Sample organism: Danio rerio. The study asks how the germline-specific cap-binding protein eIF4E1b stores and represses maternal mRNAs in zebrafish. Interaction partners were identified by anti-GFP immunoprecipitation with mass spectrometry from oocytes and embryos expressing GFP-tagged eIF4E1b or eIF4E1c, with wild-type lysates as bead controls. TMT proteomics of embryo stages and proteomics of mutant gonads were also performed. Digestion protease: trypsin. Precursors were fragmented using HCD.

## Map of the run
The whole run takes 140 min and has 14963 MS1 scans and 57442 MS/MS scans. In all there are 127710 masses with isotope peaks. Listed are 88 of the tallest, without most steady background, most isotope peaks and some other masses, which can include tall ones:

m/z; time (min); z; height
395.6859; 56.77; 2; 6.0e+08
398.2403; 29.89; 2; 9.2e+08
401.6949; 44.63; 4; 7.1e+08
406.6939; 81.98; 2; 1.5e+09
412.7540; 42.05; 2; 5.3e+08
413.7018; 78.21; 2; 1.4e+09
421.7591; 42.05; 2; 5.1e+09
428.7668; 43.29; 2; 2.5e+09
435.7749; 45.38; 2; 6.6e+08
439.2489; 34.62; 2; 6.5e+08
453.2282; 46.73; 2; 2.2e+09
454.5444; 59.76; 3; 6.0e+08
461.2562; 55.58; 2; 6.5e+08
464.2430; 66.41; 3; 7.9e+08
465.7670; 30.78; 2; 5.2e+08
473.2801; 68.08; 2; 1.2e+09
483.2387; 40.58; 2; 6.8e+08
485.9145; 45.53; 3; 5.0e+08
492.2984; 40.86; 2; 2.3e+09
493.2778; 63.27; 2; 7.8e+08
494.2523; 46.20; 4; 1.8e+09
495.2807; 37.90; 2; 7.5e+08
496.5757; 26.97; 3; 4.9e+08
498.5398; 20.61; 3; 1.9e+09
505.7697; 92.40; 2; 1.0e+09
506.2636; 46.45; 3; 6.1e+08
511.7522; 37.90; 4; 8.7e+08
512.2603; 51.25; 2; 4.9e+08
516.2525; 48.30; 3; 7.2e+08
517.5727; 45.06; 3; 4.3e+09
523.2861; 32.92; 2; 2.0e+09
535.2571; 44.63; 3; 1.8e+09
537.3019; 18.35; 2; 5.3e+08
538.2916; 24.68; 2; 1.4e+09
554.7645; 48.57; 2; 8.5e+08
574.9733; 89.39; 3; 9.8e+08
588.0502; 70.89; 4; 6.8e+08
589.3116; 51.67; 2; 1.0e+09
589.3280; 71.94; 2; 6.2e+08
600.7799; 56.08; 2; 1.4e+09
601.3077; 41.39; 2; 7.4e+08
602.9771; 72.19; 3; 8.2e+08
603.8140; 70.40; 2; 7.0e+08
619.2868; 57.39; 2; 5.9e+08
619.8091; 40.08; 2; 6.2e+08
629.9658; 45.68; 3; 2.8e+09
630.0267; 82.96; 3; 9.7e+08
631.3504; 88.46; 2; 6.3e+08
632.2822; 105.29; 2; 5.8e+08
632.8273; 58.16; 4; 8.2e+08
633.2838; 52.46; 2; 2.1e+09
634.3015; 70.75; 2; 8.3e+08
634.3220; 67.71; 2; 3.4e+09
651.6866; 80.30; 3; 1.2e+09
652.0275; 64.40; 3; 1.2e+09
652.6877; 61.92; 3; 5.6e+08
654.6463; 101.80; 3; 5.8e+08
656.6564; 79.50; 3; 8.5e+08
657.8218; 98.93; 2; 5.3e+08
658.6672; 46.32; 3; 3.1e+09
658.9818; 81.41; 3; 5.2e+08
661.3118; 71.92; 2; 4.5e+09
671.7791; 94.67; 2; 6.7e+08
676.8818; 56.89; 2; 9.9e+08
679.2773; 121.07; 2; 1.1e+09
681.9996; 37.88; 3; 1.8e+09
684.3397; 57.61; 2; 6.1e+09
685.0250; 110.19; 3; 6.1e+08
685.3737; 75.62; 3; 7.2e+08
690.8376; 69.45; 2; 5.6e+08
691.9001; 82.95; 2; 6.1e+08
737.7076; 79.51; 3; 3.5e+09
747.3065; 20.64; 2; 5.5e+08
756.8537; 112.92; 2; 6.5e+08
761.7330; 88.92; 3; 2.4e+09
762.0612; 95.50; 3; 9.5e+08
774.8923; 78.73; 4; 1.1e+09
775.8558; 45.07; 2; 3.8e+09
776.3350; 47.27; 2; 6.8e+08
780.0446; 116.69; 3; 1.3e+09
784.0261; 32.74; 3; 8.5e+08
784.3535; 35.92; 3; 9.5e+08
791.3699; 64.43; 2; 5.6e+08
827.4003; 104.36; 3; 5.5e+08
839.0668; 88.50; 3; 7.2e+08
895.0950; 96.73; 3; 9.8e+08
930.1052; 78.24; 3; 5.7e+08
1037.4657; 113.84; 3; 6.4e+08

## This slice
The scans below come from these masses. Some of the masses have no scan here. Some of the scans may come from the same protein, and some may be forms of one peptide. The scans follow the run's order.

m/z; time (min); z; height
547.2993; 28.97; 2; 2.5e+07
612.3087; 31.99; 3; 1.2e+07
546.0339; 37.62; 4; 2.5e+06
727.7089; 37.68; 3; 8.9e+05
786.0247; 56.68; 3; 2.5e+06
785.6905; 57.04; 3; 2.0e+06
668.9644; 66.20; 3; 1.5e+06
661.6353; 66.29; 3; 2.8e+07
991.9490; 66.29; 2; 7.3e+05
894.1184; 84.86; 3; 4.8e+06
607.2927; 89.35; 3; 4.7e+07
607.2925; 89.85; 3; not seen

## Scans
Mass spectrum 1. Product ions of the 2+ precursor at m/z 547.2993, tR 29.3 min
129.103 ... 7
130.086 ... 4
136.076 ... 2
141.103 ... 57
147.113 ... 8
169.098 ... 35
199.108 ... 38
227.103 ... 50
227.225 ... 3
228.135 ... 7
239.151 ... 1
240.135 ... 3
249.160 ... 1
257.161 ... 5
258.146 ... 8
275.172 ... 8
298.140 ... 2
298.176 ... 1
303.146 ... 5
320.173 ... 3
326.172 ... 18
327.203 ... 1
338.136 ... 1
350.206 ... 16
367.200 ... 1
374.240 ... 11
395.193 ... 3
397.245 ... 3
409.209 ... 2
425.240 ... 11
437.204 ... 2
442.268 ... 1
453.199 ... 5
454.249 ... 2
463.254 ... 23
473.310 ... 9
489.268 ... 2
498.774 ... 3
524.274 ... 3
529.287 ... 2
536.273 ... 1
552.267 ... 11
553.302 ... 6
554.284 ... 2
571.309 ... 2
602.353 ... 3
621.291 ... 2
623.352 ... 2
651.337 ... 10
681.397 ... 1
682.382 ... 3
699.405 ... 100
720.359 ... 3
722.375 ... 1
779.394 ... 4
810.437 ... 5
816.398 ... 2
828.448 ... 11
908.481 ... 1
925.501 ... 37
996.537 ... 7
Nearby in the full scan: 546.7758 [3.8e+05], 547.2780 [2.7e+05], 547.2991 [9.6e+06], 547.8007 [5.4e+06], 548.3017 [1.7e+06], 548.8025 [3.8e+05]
Shortlist:
- PAPEPEVVQK	0.99
From: Eukaryotic translation initiation factor 4 gamma 1a isoform X1 (eif4g1a, A0A8M3B020)
Peak assignments: 147.113 -> y1, 275.172 -> y2, 374.240 -> y3, 473.310 -> y4, 602.353 -> y5, 699.405 -> y6, 350.206 -> y6^2+, 828.448 -> y7, 925.501 -> y8, 463.254 -> y8^2+, 996.537 -> y9, 498.774 -> y9^2+, 169.098 -> b2, 395.193 -> b4, 621.291 -> b6, 720.359 -> b7, 129.103 -> y1-18, 130.086 -> y1-17, 257.161 -> y2-18, 258.146 -> y2-17, 681.397 -> y6-18, 682.382 -> y6-17, 810.437 -> y7-18, 908.481 -> y8-17, 454.249 -> y8-18^2+, 141.103 -> a2, 367.200 -> a4, 199.108 -> int(PE-28), 227.103 -> int(PE), 228.135 -> int(VQ), 298.140 -> int(APE), 326.172 -> int(PEV), 327.203 -> int(VVQ), 425.240 -> int(PEVV), 453.199 -> int(PEPE), 552.267 -> int(PEPEV), 553.302 -> int(PEVVQ), 651.337 -> int(PEPEVV)

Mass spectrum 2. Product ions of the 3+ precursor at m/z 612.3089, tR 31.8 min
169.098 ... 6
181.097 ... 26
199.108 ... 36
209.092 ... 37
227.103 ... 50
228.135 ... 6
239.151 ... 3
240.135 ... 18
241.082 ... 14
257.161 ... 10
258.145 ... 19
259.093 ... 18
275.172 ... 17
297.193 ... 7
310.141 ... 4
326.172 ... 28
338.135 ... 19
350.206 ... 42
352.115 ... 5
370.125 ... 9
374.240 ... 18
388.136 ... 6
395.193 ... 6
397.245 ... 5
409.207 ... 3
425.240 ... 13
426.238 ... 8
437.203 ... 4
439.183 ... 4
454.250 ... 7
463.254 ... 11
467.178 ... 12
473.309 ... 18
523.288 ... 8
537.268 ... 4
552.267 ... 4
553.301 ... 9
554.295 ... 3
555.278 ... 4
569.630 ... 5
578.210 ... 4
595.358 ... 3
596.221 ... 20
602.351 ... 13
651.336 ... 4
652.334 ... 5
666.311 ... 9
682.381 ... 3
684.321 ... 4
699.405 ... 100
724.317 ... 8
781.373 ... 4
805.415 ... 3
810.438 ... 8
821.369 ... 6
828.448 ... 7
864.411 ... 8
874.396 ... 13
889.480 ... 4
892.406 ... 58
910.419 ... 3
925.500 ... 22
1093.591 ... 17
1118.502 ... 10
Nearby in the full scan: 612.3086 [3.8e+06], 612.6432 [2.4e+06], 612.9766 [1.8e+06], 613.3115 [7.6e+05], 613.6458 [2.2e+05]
Against scan 1, the neutral mass is about 741.32 Da heavier. The peaks in common include that scan's y3, y4, y5, y6, y6^2+, y7, y8 and y8^2+. Shifted by that mass: that scan's b2 to 910.419 (b8 here).
Shortlist:
- EPEEEKPAPEPEVVQK	0.99
From: Eukaryotic translation initiation factor 4 gamma 1a isoform X1 (eif4g1a, A0A8M3B020)
Peak assignments: 275.172 -> y2, 374.240 -> y3, 473.309 -> y4, 602.351 -> y5, 699.405 -> y6, 350.206 -> y6^2+, 828.448 -> y7, 925.500 -> y8, 463.254 -> y8^2+, 1093.591 -> y10, 227.103 -> b2, 910.419 -> b8, 257.161 -> y2-18, 258.145 -> y2-17, 682.381 -> y6-17, 810.438 -> y7-18, 454.250 -> y8-18^2+, 209.092 -> b2-18, 338.135 -> b3-18, 467.178 -> b4-18, 596.221 -> b5-18, 724.317 -> b6-18, 821.369 -> b7-18, 892.406 -> b8-18, 1118.502 -> b10-18, 199.108 -> a2, 169.098 -> int(PA), 228.135 -> int(VQ), 241.082 -> int(EE-18), 259.093 -> int(EE), 297.193 -> int(KPA), 326.172 -> int(PEV), 370.125 -> int(EEE-18), 388.136 -> int(EEE), 395.193 -> int(PAPE), 425.240 -> int(PEVV), 426.238 -> int(EKPA), 552.267 -> int(PEPEV), 553.301 -> int(PEVVQ), 651.336 -> int(PEPEVV)

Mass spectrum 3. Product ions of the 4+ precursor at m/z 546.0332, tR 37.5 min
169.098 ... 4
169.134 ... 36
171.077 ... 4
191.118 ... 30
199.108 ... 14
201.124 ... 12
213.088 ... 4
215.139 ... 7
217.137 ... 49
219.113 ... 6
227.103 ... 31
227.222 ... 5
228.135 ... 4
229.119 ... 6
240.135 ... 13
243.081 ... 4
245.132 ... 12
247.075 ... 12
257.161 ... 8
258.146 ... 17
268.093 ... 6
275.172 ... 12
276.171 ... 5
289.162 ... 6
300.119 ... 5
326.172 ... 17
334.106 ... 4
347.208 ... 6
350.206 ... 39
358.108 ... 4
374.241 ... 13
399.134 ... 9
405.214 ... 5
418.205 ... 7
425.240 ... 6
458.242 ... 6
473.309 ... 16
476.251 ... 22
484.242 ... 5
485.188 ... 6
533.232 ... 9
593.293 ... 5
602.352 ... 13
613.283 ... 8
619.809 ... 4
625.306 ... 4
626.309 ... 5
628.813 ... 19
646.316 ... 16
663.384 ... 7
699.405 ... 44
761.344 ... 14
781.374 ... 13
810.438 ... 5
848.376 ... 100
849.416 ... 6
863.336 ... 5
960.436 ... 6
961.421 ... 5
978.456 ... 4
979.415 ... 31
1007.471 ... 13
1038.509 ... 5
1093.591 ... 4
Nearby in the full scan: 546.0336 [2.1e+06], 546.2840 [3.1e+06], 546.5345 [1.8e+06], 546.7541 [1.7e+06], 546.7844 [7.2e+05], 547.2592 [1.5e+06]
Relative to scan 2, the neutral mass is about 346.20 Da heavier. The peaks in common include that scan's y2, y3, y4, y5, y6, y6^2+ and y10.
Shortlist:
- AFKEPEEEKPAPEPEVVQK	0.99
From: Eukaryotic translation initiation factor 4 gamma 1a isoform X1 (eif4g1a, A0A8M3B020)
Peak assignments: 275.172 -> y2, 374.241 -> y3, 473.309 -> y4, 602.352 -> y5, 699.405 -> y6, 350.206 -> y6^2+, 1093.591 -> y10, 219.113 -> b2, 347.208 -> b3, 476.251 -> b4, 960.436 -> b8, 593.293 -> b10^2+, 628.813 -> b11^2+, 257.161 -> y2-18, 258.146 -> y2-17, 810.438 -> y7-18, 458.242 -> b4-18, 619.809 -> b11-18^2+, 191.118 -> a2, 326.172 -> int(PEV), 405.214 -> int(FKE), 425.240 -> int(PEVV), 484.242 -> int(KEPE), 485.188 -> int(EPEE), 613.283 -> int(PEEEK)

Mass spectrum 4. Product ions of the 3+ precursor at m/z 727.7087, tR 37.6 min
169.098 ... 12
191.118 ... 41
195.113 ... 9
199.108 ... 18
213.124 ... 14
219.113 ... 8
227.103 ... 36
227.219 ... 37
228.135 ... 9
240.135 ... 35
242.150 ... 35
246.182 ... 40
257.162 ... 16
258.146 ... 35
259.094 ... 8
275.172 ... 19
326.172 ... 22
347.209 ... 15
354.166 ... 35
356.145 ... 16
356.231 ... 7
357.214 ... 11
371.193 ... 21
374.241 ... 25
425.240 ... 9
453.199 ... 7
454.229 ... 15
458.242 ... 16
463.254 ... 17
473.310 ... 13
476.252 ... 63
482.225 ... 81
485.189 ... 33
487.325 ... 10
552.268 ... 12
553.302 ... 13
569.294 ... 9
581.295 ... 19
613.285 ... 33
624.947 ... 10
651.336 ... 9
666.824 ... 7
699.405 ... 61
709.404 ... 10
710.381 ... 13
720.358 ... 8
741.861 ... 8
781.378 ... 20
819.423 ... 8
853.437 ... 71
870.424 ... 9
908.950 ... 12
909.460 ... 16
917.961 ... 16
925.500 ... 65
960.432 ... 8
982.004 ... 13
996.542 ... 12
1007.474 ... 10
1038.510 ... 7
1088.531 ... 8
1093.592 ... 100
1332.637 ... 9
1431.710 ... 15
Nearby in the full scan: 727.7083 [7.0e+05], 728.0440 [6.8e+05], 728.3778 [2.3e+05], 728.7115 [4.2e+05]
Same neutral mass as scan 3, at another charge and at about the same time. Shared peaks include that scan's b3, b4, b8, y2, y3, y4, y6 and y10.
Shortlist:
- AFKEPEEEKPAPEPEVVQK	0.99
From: Eukaryotic translation initiation factor 4 gamma 1a isoform X1 (eif4g1a, A0A8M3B020)
Peak assignments: 275.172 -> y2, 374.241 -> y3, 473.310 -> y4, 699.405 -> y6, 925.500 -> y8, 463.254 -> y8^2+, 996.542 -> y9, 1093.592 -> y10, 853.437 -> y15^2+, 917.961 -> y16^2+, 982.004 -> y17^2+, 219.113 -> b2, 347.209 -> b3, 476.252 -> b4, 960.432 -> b8, 1088.531 -> b9, 741.861 -> b13^2+, 257.162 -> y2-18, 258.146 -> y2-17, 356.231 -> y3-18, 357.214 -> y3-17, 908.950 -> y16-18^2+, 458.242 -> b4-18, 781.378 -> b14-18^2+, 191.118 -> a2, 169.098 -> int(PA), 199.108 -> int(EP-28), 227.103 -> int(EP), 228.135 -> int(VQ), 259.094 -> int(EE), 326.172 -> int(PEV), 356.145 -> int(EPE), 425.240 -> int(PEVV), 453.199 -> int(PEPE), 485.189 -> int(EPEE), 552.268 -> int(PEPEV), 553.302 -> int(PEVVQ), 613.285 -> int(PEEEK), 651.336 -> int(PEPEVV), 909.460 -> y16-18^2+ 13C

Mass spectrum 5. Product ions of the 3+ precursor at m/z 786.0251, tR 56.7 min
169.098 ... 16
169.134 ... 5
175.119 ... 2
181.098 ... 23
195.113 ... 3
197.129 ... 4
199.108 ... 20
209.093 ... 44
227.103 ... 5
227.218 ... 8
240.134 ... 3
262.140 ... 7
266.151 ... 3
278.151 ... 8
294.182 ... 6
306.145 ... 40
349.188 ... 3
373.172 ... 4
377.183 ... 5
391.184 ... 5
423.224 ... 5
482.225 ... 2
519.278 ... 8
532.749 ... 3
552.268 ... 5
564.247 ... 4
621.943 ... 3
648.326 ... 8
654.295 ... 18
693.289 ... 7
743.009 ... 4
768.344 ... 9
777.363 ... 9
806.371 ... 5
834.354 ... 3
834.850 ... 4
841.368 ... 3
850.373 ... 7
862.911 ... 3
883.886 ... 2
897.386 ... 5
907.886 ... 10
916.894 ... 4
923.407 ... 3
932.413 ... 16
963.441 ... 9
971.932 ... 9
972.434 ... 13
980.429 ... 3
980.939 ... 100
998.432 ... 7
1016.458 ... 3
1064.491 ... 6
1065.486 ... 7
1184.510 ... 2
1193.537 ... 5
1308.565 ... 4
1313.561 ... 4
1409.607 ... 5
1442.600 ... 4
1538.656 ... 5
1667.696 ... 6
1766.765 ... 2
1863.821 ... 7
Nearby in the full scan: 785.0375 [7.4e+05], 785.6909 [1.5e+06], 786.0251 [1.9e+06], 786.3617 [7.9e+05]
Shortlist:
- EPPAPPVEETDETWEEKEDK via the M+1 peak	0.99
From: Eukaryotic translation initiation factor 4 gamma 1a isoform X1 (eif4g1a, A0A8M3B020)
Peak assignments: 262.140 -> y2, 391.184 -> y3, 519.278 -> y4, 648.326 -> y5, 777.363 -> y6, 963.441 -> y7, 482.225 -> y7^2+, 1064.491 -> y8, 532.749 -> y8^2+, 1193.537 -> y9, 1308.565 -> y10, 1409.607 -> y11, 1538.656 -> y12, 1667.696 -> y13, 834.354 -> y13^2+, 1766.765 -> y14, 883.886 -> y14^2+, 1863.821 -> y15, 932.413 -> y15^2+, 980.939 -> y16^2+, 1016.458 -> y17^2+, 227.103 -> b2, 373.172 -> y3-18, 923.407 -> y15-18^2+, 971.932 -> y16-18^2+, 972.434 -> y16-17^2+, 209.093 -> b2-18, 306.145 -> b3-18, 377.183 -> b4-18, 199.108 -> a2, 169.098 -> int(PA), 169.134 -> int(PV-28), 195.113 -> int(PP), 197.129 -> int(PV), 266.151 -> int(PPA), 294.182 -> int(PPV), 423.224 -> int(PPVE), 552.268 -> int(PPVEE), 834.850 -> y13^2+ 13C, 1065.486 -> y8 13C

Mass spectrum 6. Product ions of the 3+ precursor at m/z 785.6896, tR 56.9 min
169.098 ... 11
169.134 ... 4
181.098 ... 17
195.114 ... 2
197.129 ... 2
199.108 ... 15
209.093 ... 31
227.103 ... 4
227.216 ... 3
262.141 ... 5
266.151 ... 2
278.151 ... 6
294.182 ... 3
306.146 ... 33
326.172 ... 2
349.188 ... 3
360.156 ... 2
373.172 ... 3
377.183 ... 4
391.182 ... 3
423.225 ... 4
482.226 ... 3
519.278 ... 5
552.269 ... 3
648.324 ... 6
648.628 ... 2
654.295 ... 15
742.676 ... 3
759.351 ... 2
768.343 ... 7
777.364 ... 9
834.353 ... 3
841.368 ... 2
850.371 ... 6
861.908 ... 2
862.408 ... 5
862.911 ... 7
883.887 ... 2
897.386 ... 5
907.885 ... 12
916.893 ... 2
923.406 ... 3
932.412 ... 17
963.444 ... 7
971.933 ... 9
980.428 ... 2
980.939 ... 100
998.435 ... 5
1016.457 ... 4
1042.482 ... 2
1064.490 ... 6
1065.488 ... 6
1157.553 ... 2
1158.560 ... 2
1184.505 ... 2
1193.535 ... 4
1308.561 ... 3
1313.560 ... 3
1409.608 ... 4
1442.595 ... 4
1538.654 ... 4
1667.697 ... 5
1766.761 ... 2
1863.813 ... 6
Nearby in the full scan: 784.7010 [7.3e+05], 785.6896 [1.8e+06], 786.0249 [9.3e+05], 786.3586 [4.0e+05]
Shortlist:
- EPPAPPVEETDETWEEKEDK	0.99
From: Eukaryotic translation initiation factor 4 gamma 1a isoform X1 (eif4g1a, A0A8M3B020)
Peak assignments: 262.141 -> y2, 391.182 -> y3, 519.278 -> y4, 648.324 -> y5, 777.364 -> y6, 963.444 -> y7, 482.226 -> y7^2+, 1064.490 -> y8, 1193.535 -> y9, 1308.561 -> y10, 1409.608 -> y11, 1538.654 -> y12, 1667.697 -> y13, 834.353 -> y13^2+, 1766.761 -> y14, 883.887 -> y14^2+, 1863.813 -> y15, 932.412 -> y15^2+, 980.939 -> y16^2+, 1016.457 -> y17^2+, 742.676 -> y19^3+, 227.103 -> b2, 373.172 -> y3-18, 759.351 -> y6-18, 923.406 -> y15-18^2+, 971.933 -> y16-18^2+, 209.093 -> b2-18, 306.146 -> b3-18, 377.183 -> b4-18, 199.108 -> a2, 169.098 -> int(PA), 169.134 -> int(PV-28), 195.114 -> int(PP), 197.129 -> int(PV), 266.151 -> int(PPA), 294.182 -> int(PPV), 326.172 -> int(PVE), 423.225 -> int(PPVE), 552.269 -> int(PPVEE), 1065.488 -> y8 13C

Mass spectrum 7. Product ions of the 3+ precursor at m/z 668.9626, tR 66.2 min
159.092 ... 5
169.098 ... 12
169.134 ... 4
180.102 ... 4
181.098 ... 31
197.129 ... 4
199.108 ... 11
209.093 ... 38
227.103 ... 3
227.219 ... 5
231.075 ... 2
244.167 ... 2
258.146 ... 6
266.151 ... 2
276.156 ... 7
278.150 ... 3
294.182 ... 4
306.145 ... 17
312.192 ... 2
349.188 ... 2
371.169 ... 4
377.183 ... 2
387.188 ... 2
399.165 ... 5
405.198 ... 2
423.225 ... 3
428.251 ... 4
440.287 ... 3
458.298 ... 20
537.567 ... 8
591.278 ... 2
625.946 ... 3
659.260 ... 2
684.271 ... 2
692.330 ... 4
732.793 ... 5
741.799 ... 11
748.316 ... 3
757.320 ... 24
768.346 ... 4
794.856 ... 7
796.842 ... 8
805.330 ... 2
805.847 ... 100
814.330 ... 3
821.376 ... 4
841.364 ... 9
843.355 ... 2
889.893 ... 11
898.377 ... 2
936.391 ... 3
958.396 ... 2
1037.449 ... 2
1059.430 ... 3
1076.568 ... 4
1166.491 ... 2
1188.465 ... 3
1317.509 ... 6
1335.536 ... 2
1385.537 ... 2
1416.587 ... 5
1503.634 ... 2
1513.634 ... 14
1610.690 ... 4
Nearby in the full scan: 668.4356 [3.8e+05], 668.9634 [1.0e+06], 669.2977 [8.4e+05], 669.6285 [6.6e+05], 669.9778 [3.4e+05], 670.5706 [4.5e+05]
Against scan 6, the neutral mass is about 350.18 Da lighter. Recurring here: scan 6's b2. Moved by the same mass, divided by the ion's charge: scan 6's y11 to 1059.430 (y8 here), y12 to 1188.465 (y9 here), y13 to 1317.509 (y10 here), y13^2+ to 659.260 (y10^2+ here), y14 to 1416.587 (y11 here).
Shortlist:
- EPPAPPVEETDETWEEK with a sodium ion in place of a proton (+21.982 Da); the site is not settled	0.90
From: Eukaryotic translation initiation factor 4 gamma 1a isoform X1 (eif4g1a, A0A8M3B020)
Peak assignments: 276.156 -> y2, 405.198 -> y3, 591.278 -> y4, 692.330 -> y5, 821.376 -> y6, 1059.430 -> y8, 1188.465 -> y9, 1317.509 -> y10, 659.260 -> y10^2+, 1416.587 -> y11, 1513.634 -> y12, 757.320 -> y12^2+, 1610.690 -> y13, 805.847 -> y13^2+, 841.364 -> y14^2+, 889.893 -> y15^2+, 625.946 -> y16^3+, 227.103 -> b2, 258.146 -> y2-18, 387.188 -> y3-18, 748.316 -> y12-18^2+, 796.842 -> y13-18^2+, 209.093 -> b2-18, 306.145 -> b3-18, 377.183 -> b4-18, 1166.491 -> b11-18, 199.108 -> a2, 169.098 -> int(PA), 169.134 -> int(PV-28), 197.129 -> int(PV), 266.151 -> int(PPA), 294.182 -> int(PPV), 423.225 -> int(PPVE), 159.092 -> immonium W

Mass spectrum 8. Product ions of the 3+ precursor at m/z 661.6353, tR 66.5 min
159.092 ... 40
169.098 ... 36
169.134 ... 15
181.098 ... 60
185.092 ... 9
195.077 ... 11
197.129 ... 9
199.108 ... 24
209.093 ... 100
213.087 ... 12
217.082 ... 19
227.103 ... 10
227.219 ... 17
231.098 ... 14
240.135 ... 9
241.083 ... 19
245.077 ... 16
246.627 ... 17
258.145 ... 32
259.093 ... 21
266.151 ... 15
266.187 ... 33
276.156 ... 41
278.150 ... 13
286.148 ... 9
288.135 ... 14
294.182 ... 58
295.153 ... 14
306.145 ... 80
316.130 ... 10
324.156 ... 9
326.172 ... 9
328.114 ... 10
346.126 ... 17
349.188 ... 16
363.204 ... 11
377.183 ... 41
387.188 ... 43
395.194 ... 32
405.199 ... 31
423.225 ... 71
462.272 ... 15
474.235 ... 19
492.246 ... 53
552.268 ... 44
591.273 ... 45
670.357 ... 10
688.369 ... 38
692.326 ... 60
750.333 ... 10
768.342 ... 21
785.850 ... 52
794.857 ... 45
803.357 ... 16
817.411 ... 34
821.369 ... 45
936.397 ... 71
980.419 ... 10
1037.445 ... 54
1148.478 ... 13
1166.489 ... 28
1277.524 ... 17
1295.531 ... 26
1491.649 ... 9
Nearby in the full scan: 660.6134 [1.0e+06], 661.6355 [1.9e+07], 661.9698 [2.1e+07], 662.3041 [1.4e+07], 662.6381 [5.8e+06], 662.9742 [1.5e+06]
Relative to scan 7, the neutral mass is about 21.98 Da lighter. Recurring here: that scan's b2, y2, y3, y4, y5 and y6. Moved by the same mass, divided by the ion's charge: scan 7's y8 to 1037.445, y9 to 1166.489, y10 to 1295.531, y12 to 1491.649, y13^2+ to 794.857.
Shortlist:
- EPPAPPVEETDETWEEK	0.99
From: Eukaryotic translation initiation factor 4 gamma 1a isoform X1 (eif4g1a, A0A8M3B020)
Peak assignments: 276.156 -> y2, 405.199 -> y3, 591.273 -> y4, 692.326 -> y5, 821.369 -> y6, 936.397 -> y7, 1037.445 -> y8, 1166.489 -> y9, 1295.531 -> y10, 1491.649 -> y12, 794.857 -> y13^2+, 227.103 -> b2, 324.156 -> b3, 395.194 -> b4, 492.246 -> b5, 688.369 -> b7, 817.411 -> b8, 258.145 -> y2-18, 387.188 -> y3-18, 803.357 -> y6-18, 1148.478 -> y9-18, 1277.524 -> y10-18, 785.850 -> y13-18^2+, 209.093 -> b2-18, 306.145 -> b3-18, 377.183 -> b4-18, 474.235 -> b5-18, 670.357 -> b7-18, 199.108 -> a2, 169.098 -> int(PA), 169.134 -> int(PV-28), 197.129 -> int(PV), 213.087 -> int(ET-18), 217.082 -> int(TD), 231.098 -> int(ET), 241.083 -> int(EE-18), 245.077 -> int(DE), 259.093 -> int(EE), 266.151 -> int(PPA), 288.135 -> int(TW), 294.182 -> int(PPV), 316.130 -> int(WE), 326.172 -> int(PVE), 328.114 -> int(ETD-18), 346.126 -> int(ETD), 363.204 -> int(PPAP), 423.225 -> int(PPVE), 462.272 -> int(PAPPV), 552.268 -> int(PPVEE), 159.092 -> immonium W

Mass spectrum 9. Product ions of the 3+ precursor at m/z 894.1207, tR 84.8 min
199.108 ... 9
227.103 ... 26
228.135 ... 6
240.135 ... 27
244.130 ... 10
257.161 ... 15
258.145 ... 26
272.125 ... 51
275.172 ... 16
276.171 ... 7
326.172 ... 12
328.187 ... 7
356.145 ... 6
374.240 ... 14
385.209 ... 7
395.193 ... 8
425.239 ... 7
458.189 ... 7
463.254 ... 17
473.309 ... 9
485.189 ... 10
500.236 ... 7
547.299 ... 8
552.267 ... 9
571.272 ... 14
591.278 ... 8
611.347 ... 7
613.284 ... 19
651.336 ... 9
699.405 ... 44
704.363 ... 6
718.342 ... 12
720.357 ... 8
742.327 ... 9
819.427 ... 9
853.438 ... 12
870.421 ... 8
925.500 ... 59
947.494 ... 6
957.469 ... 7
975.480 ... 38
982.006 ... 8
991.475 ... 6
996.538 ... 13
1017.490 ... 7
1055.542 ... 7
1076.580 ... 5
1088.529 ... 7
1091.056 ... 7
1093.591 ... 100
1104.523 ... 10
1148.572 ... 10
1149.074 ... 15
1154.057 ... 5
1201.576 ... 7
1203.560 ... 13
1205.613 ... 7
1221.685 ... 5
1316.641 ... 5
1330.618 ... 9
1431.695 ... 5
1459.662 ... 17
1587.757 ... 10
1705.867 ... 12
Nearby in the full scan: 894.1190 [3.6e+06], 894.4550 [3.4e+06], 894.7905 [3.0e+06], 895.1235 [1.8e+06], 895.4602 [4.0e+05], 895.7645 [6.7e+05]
Relative to scan 4, this peptide measures about 499.24 Da heavier. Shared peaks include that scan's y4, y6, y8, y8^2+, y9, y10, y15^2+ and y17^2+. Shifted by that mass, divided by the ion's charge: that scan's b2 to 718.342 (b7 here), b4 to 975.480 (b9 here), b8 to 1459.662 (b13 here), b9 to 1587.757 (b14 here), b13^2+ to 991.475 (b18^2+ here).
Shortlist:
- GDVLDAFKEPEEEKPAPEPEVVQK	0.99
From: Eukaryotic translation initiation factor 4 gamma 1a isoform X1 (eif4g1a, A0A8M3B020)
Peak assignments: 275.172 -> y2, 374.240 -> y3, 473.309 -> y4, 699.405 -> y6, 925.500 -> y8, 463.254 -> y8^2+, 996.538 -> y9, 1093.591 -> y10, 547.299 -> y10^2+, 1221.685 -> y11, 611.347 -> y11^2+, 1705.867 -> y15, 853.438 -> y15^2+, 982.006 -> y17^2+, 1055.542 -> y18^2+, 1091.056 -> y19^2+, 1148.572 -> y20^2+, 272.125 -> b3, 385.209 -> b4, 500.236 -> b5, 571.272 -> b6, 718.342 -> b7, 975.480 -> b9, 1201.576 -> b11, 1330.618 -> b12, 1459.662 -> b13, 1587.757 -> b14, 991.475 -> b18^2+, 1104.523 -> b20^2+, 1154.057 -> b21^2+, 257.161 -> y2-18, 258.145 -> y2-17, 957.469 -> b9-18, 244.130 -> a3, 199.108 -> int(EP-28), 227.103 -> int(EP), 228.135 -> int(VQ), 276.171 -> int(FK), 326.172 -> int(PEV), 328.187 -> int(DVL), 356.145 -> int(EPE), 395.193 -> int(PAPE), 425.239 -> int(PEVV), 485.189 -> int(EPEE), 552.267 -> int(PEPEV), 613.284 -> int(PEEEK), 651.336 -> int(PEPEVV), 1149.074 -> y20^2+ 13C

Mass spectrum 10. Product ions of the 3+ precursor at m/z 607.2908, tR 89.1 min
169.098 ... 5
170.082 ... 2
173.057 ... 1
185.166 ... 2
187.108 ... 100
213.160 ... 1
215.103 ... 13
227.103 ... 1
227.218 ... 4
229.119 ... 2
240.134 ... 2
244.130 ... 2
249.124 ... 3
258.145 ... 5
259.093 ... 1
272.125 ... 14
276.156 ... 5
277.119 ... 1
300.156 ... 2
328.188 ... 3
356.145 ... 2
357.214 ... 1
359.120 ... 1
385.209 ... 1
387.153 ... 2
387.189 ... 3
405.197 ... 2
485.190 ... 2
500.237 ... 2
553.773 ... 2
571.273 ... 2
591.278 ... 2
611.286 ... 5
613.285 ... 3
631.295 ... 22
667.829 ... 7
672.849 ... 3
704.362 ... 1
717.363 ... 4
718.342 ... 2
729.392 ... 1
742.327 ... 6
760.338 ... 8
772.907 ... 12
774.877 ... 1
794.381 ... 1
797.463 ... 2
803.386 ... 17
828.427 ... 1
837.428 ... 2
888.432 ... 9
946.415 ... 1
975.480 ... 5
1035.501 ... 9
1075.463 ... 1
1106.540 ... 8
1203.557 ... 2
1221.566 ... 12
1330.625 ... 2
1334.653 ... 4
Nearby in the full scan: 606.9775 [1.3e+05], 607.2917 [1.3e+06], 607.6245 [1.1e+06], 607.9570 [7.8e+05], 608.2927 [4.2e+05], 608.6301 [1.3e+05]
Shortlist:
- DVGDVLDAFKEPEEEK	0.99
From: Eukaryotic translation initiation factor 4 gamma 1a isoform X1 (eif4g1a, A0A8M3B020)
Peak assignments: 276.156 -> y2, 405.197 -> y3, 631.295 -> y5, 760.338 -> y6, 888.432 -> y7, 1035.501 -> y8, 1106.540 -> y9, 553.773 -> y9^2+, 1221.566 -> y10, 611.286 -> y10^2+, 1334.653 -> y11, 667.829 -> y11^2+, 717.363 -> y12^2+, 774.877 -> y13^2+, 803.386 -> y14^2+, 215.103 -> b2, 272.125 -> b3, 387.153 -> b4, 258.145 -> y2-18, 387.189 -> y3-18, 613.285 -> y5-18, 742.327 -> y6-18, 1203.557 -> y10-18, 794.381 -> y14-18^2+, 187.108 -> a2, 244.130 -> a3, 173.057 -> int(GD), 185.166 -> int(VL-28), 213.160 -> int(VL), 227.103 -> int(EP), 229.119 -> int(LD), 259.093 -> int(EE), 300.156 -> int(LDA), 328.188 -> int(DVL), 356.145 -> int(EPE), 385.209 -> int(GDVL), 485.190 -> int(EPEE)

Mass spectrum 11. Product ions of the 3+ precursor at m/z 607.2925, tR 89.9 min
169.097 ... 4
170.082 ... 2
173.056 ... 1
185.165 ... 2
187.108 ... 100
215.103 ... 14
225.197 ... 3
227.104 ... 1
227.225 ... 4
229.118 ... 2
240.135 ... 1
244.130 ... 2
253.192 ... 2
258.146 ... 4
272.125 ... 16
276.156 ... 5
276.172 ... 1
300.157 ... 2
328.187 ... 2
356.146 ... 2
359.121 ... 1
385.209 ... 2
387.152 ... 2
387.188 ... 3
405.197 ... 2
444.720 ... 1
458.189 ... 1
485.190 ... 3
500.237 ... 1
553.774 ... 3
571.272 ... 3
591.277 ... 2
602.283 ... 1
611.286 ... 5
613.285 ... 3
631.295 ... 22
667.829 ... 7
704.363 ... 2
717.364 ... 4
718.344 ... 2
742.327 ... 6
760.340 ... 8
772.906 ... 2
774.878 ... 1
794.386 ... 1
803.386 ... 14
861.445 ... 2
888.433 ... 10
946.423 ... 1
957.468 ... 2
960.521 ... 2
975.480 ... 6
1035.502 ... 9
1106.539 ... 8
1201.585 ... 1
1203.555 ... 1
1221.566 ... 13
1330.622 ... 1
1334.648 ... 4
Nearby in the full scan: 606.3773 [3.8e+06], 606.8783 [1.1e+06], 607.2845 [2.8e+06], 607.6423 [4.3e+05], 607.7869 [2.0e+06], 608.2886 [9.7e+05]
Same precursor as scan 10. The peaks in common include that scan's y9^2+, y10, y10^2+, y11, y11^2+, y12^2+, y13^2+ and y14^2+.
Shortlist:
- DVGDVLDAFKEPEEEK	0.99
From: Eukaryotic translation initiation factor 4 gamma 1a isoform X1 (eif4g1a, A0A8M3B020)
Peak assignments: 276.156 -> y2, 405.197 -> y3, 631.295 -> y5, 760.340 -> y6, 888.433 -> y7, 444.720 -> y7^2+, 1035.502 -> y8, 1106.539 -> y9, 553.774 -> y9^2+, 1221.566 -> y10, 611.286 -> y10^2+, 1334.648 -> y11, 667.829 -> y11^2+, 717.364 -> y12^2+, 774.878 -> y13^2+, 803.386 -> y14^2+, 215.103 -> b2, 272.125 -> b3, 387.152 -> b4, 258.146 -> y2-18, 387.188 -> y3-18, 613.285 -> y5-18, 742.327 -> y6-18, 1203.555 -> y10-18, 602.283 -> y10-18^2+, 794.386 -> y14-18^2+, 187.108 -> a2, 244.130 -> a3, 173.056 -> int(GD), 227.104 -> int(EP), 229.118 -> int(LD), 276.172 -> int(FK), 300.157 -> int(LDA), 328.187 -> int(DVL), 356.146 -> int(EPE), 385.209 -> int(GDVL), 485.190 -> int(EPEE)

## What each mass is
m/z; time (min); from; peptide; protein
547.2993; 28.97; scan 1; PAPEPEVVQK; eif4g1a
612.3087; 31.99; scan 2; EPEEEKPAPEPEVVQK; eif4g1a
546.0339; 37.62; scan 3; AFKEPEEEKPAPEPEVVQK; eif4g1a
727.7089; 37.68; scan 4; AFKEPEEEKPAPEPEVVQK; eif4g1a
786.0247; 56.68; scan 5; EPPAPPVEETDETWEEKEDK via the M+1 peak; eif4g1a
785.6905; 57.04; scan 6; EPPAPPVEETDETWEEKEDK; eif4g1a
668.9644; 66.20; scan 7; EPPAPPVEETDETWEEK, carrying a sodium ion in place of a proton (+21.982 Da) at an undetermined site; eif4g1a
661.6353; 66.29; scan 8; EPPAPPVEETDETWEEK; eif4g1a
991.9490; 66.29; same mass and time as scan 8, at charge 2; EPPAPPVEETDETWEEK; eif4g1a
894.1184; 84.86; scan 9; GDVLDAFKEPEEEKPAPEPEVVQK; eif4g1a
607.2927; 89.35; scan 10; DVGDVLDAFKEPEEEK; eif4g1a
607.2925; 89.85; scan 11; DVGDVLDAFKEPEEEK; eif4g1a

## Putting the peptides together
- Scans 1, 2, 3, 4, 5, 6, 7, 8, 9, 10 and 11: 7 peptides of Eukaryotic translation initiation factor 4 gamma 1a isoform X1 (eif4g1a, A0A8M3B020). These scans cover residues 565-610 of its 1640 residues.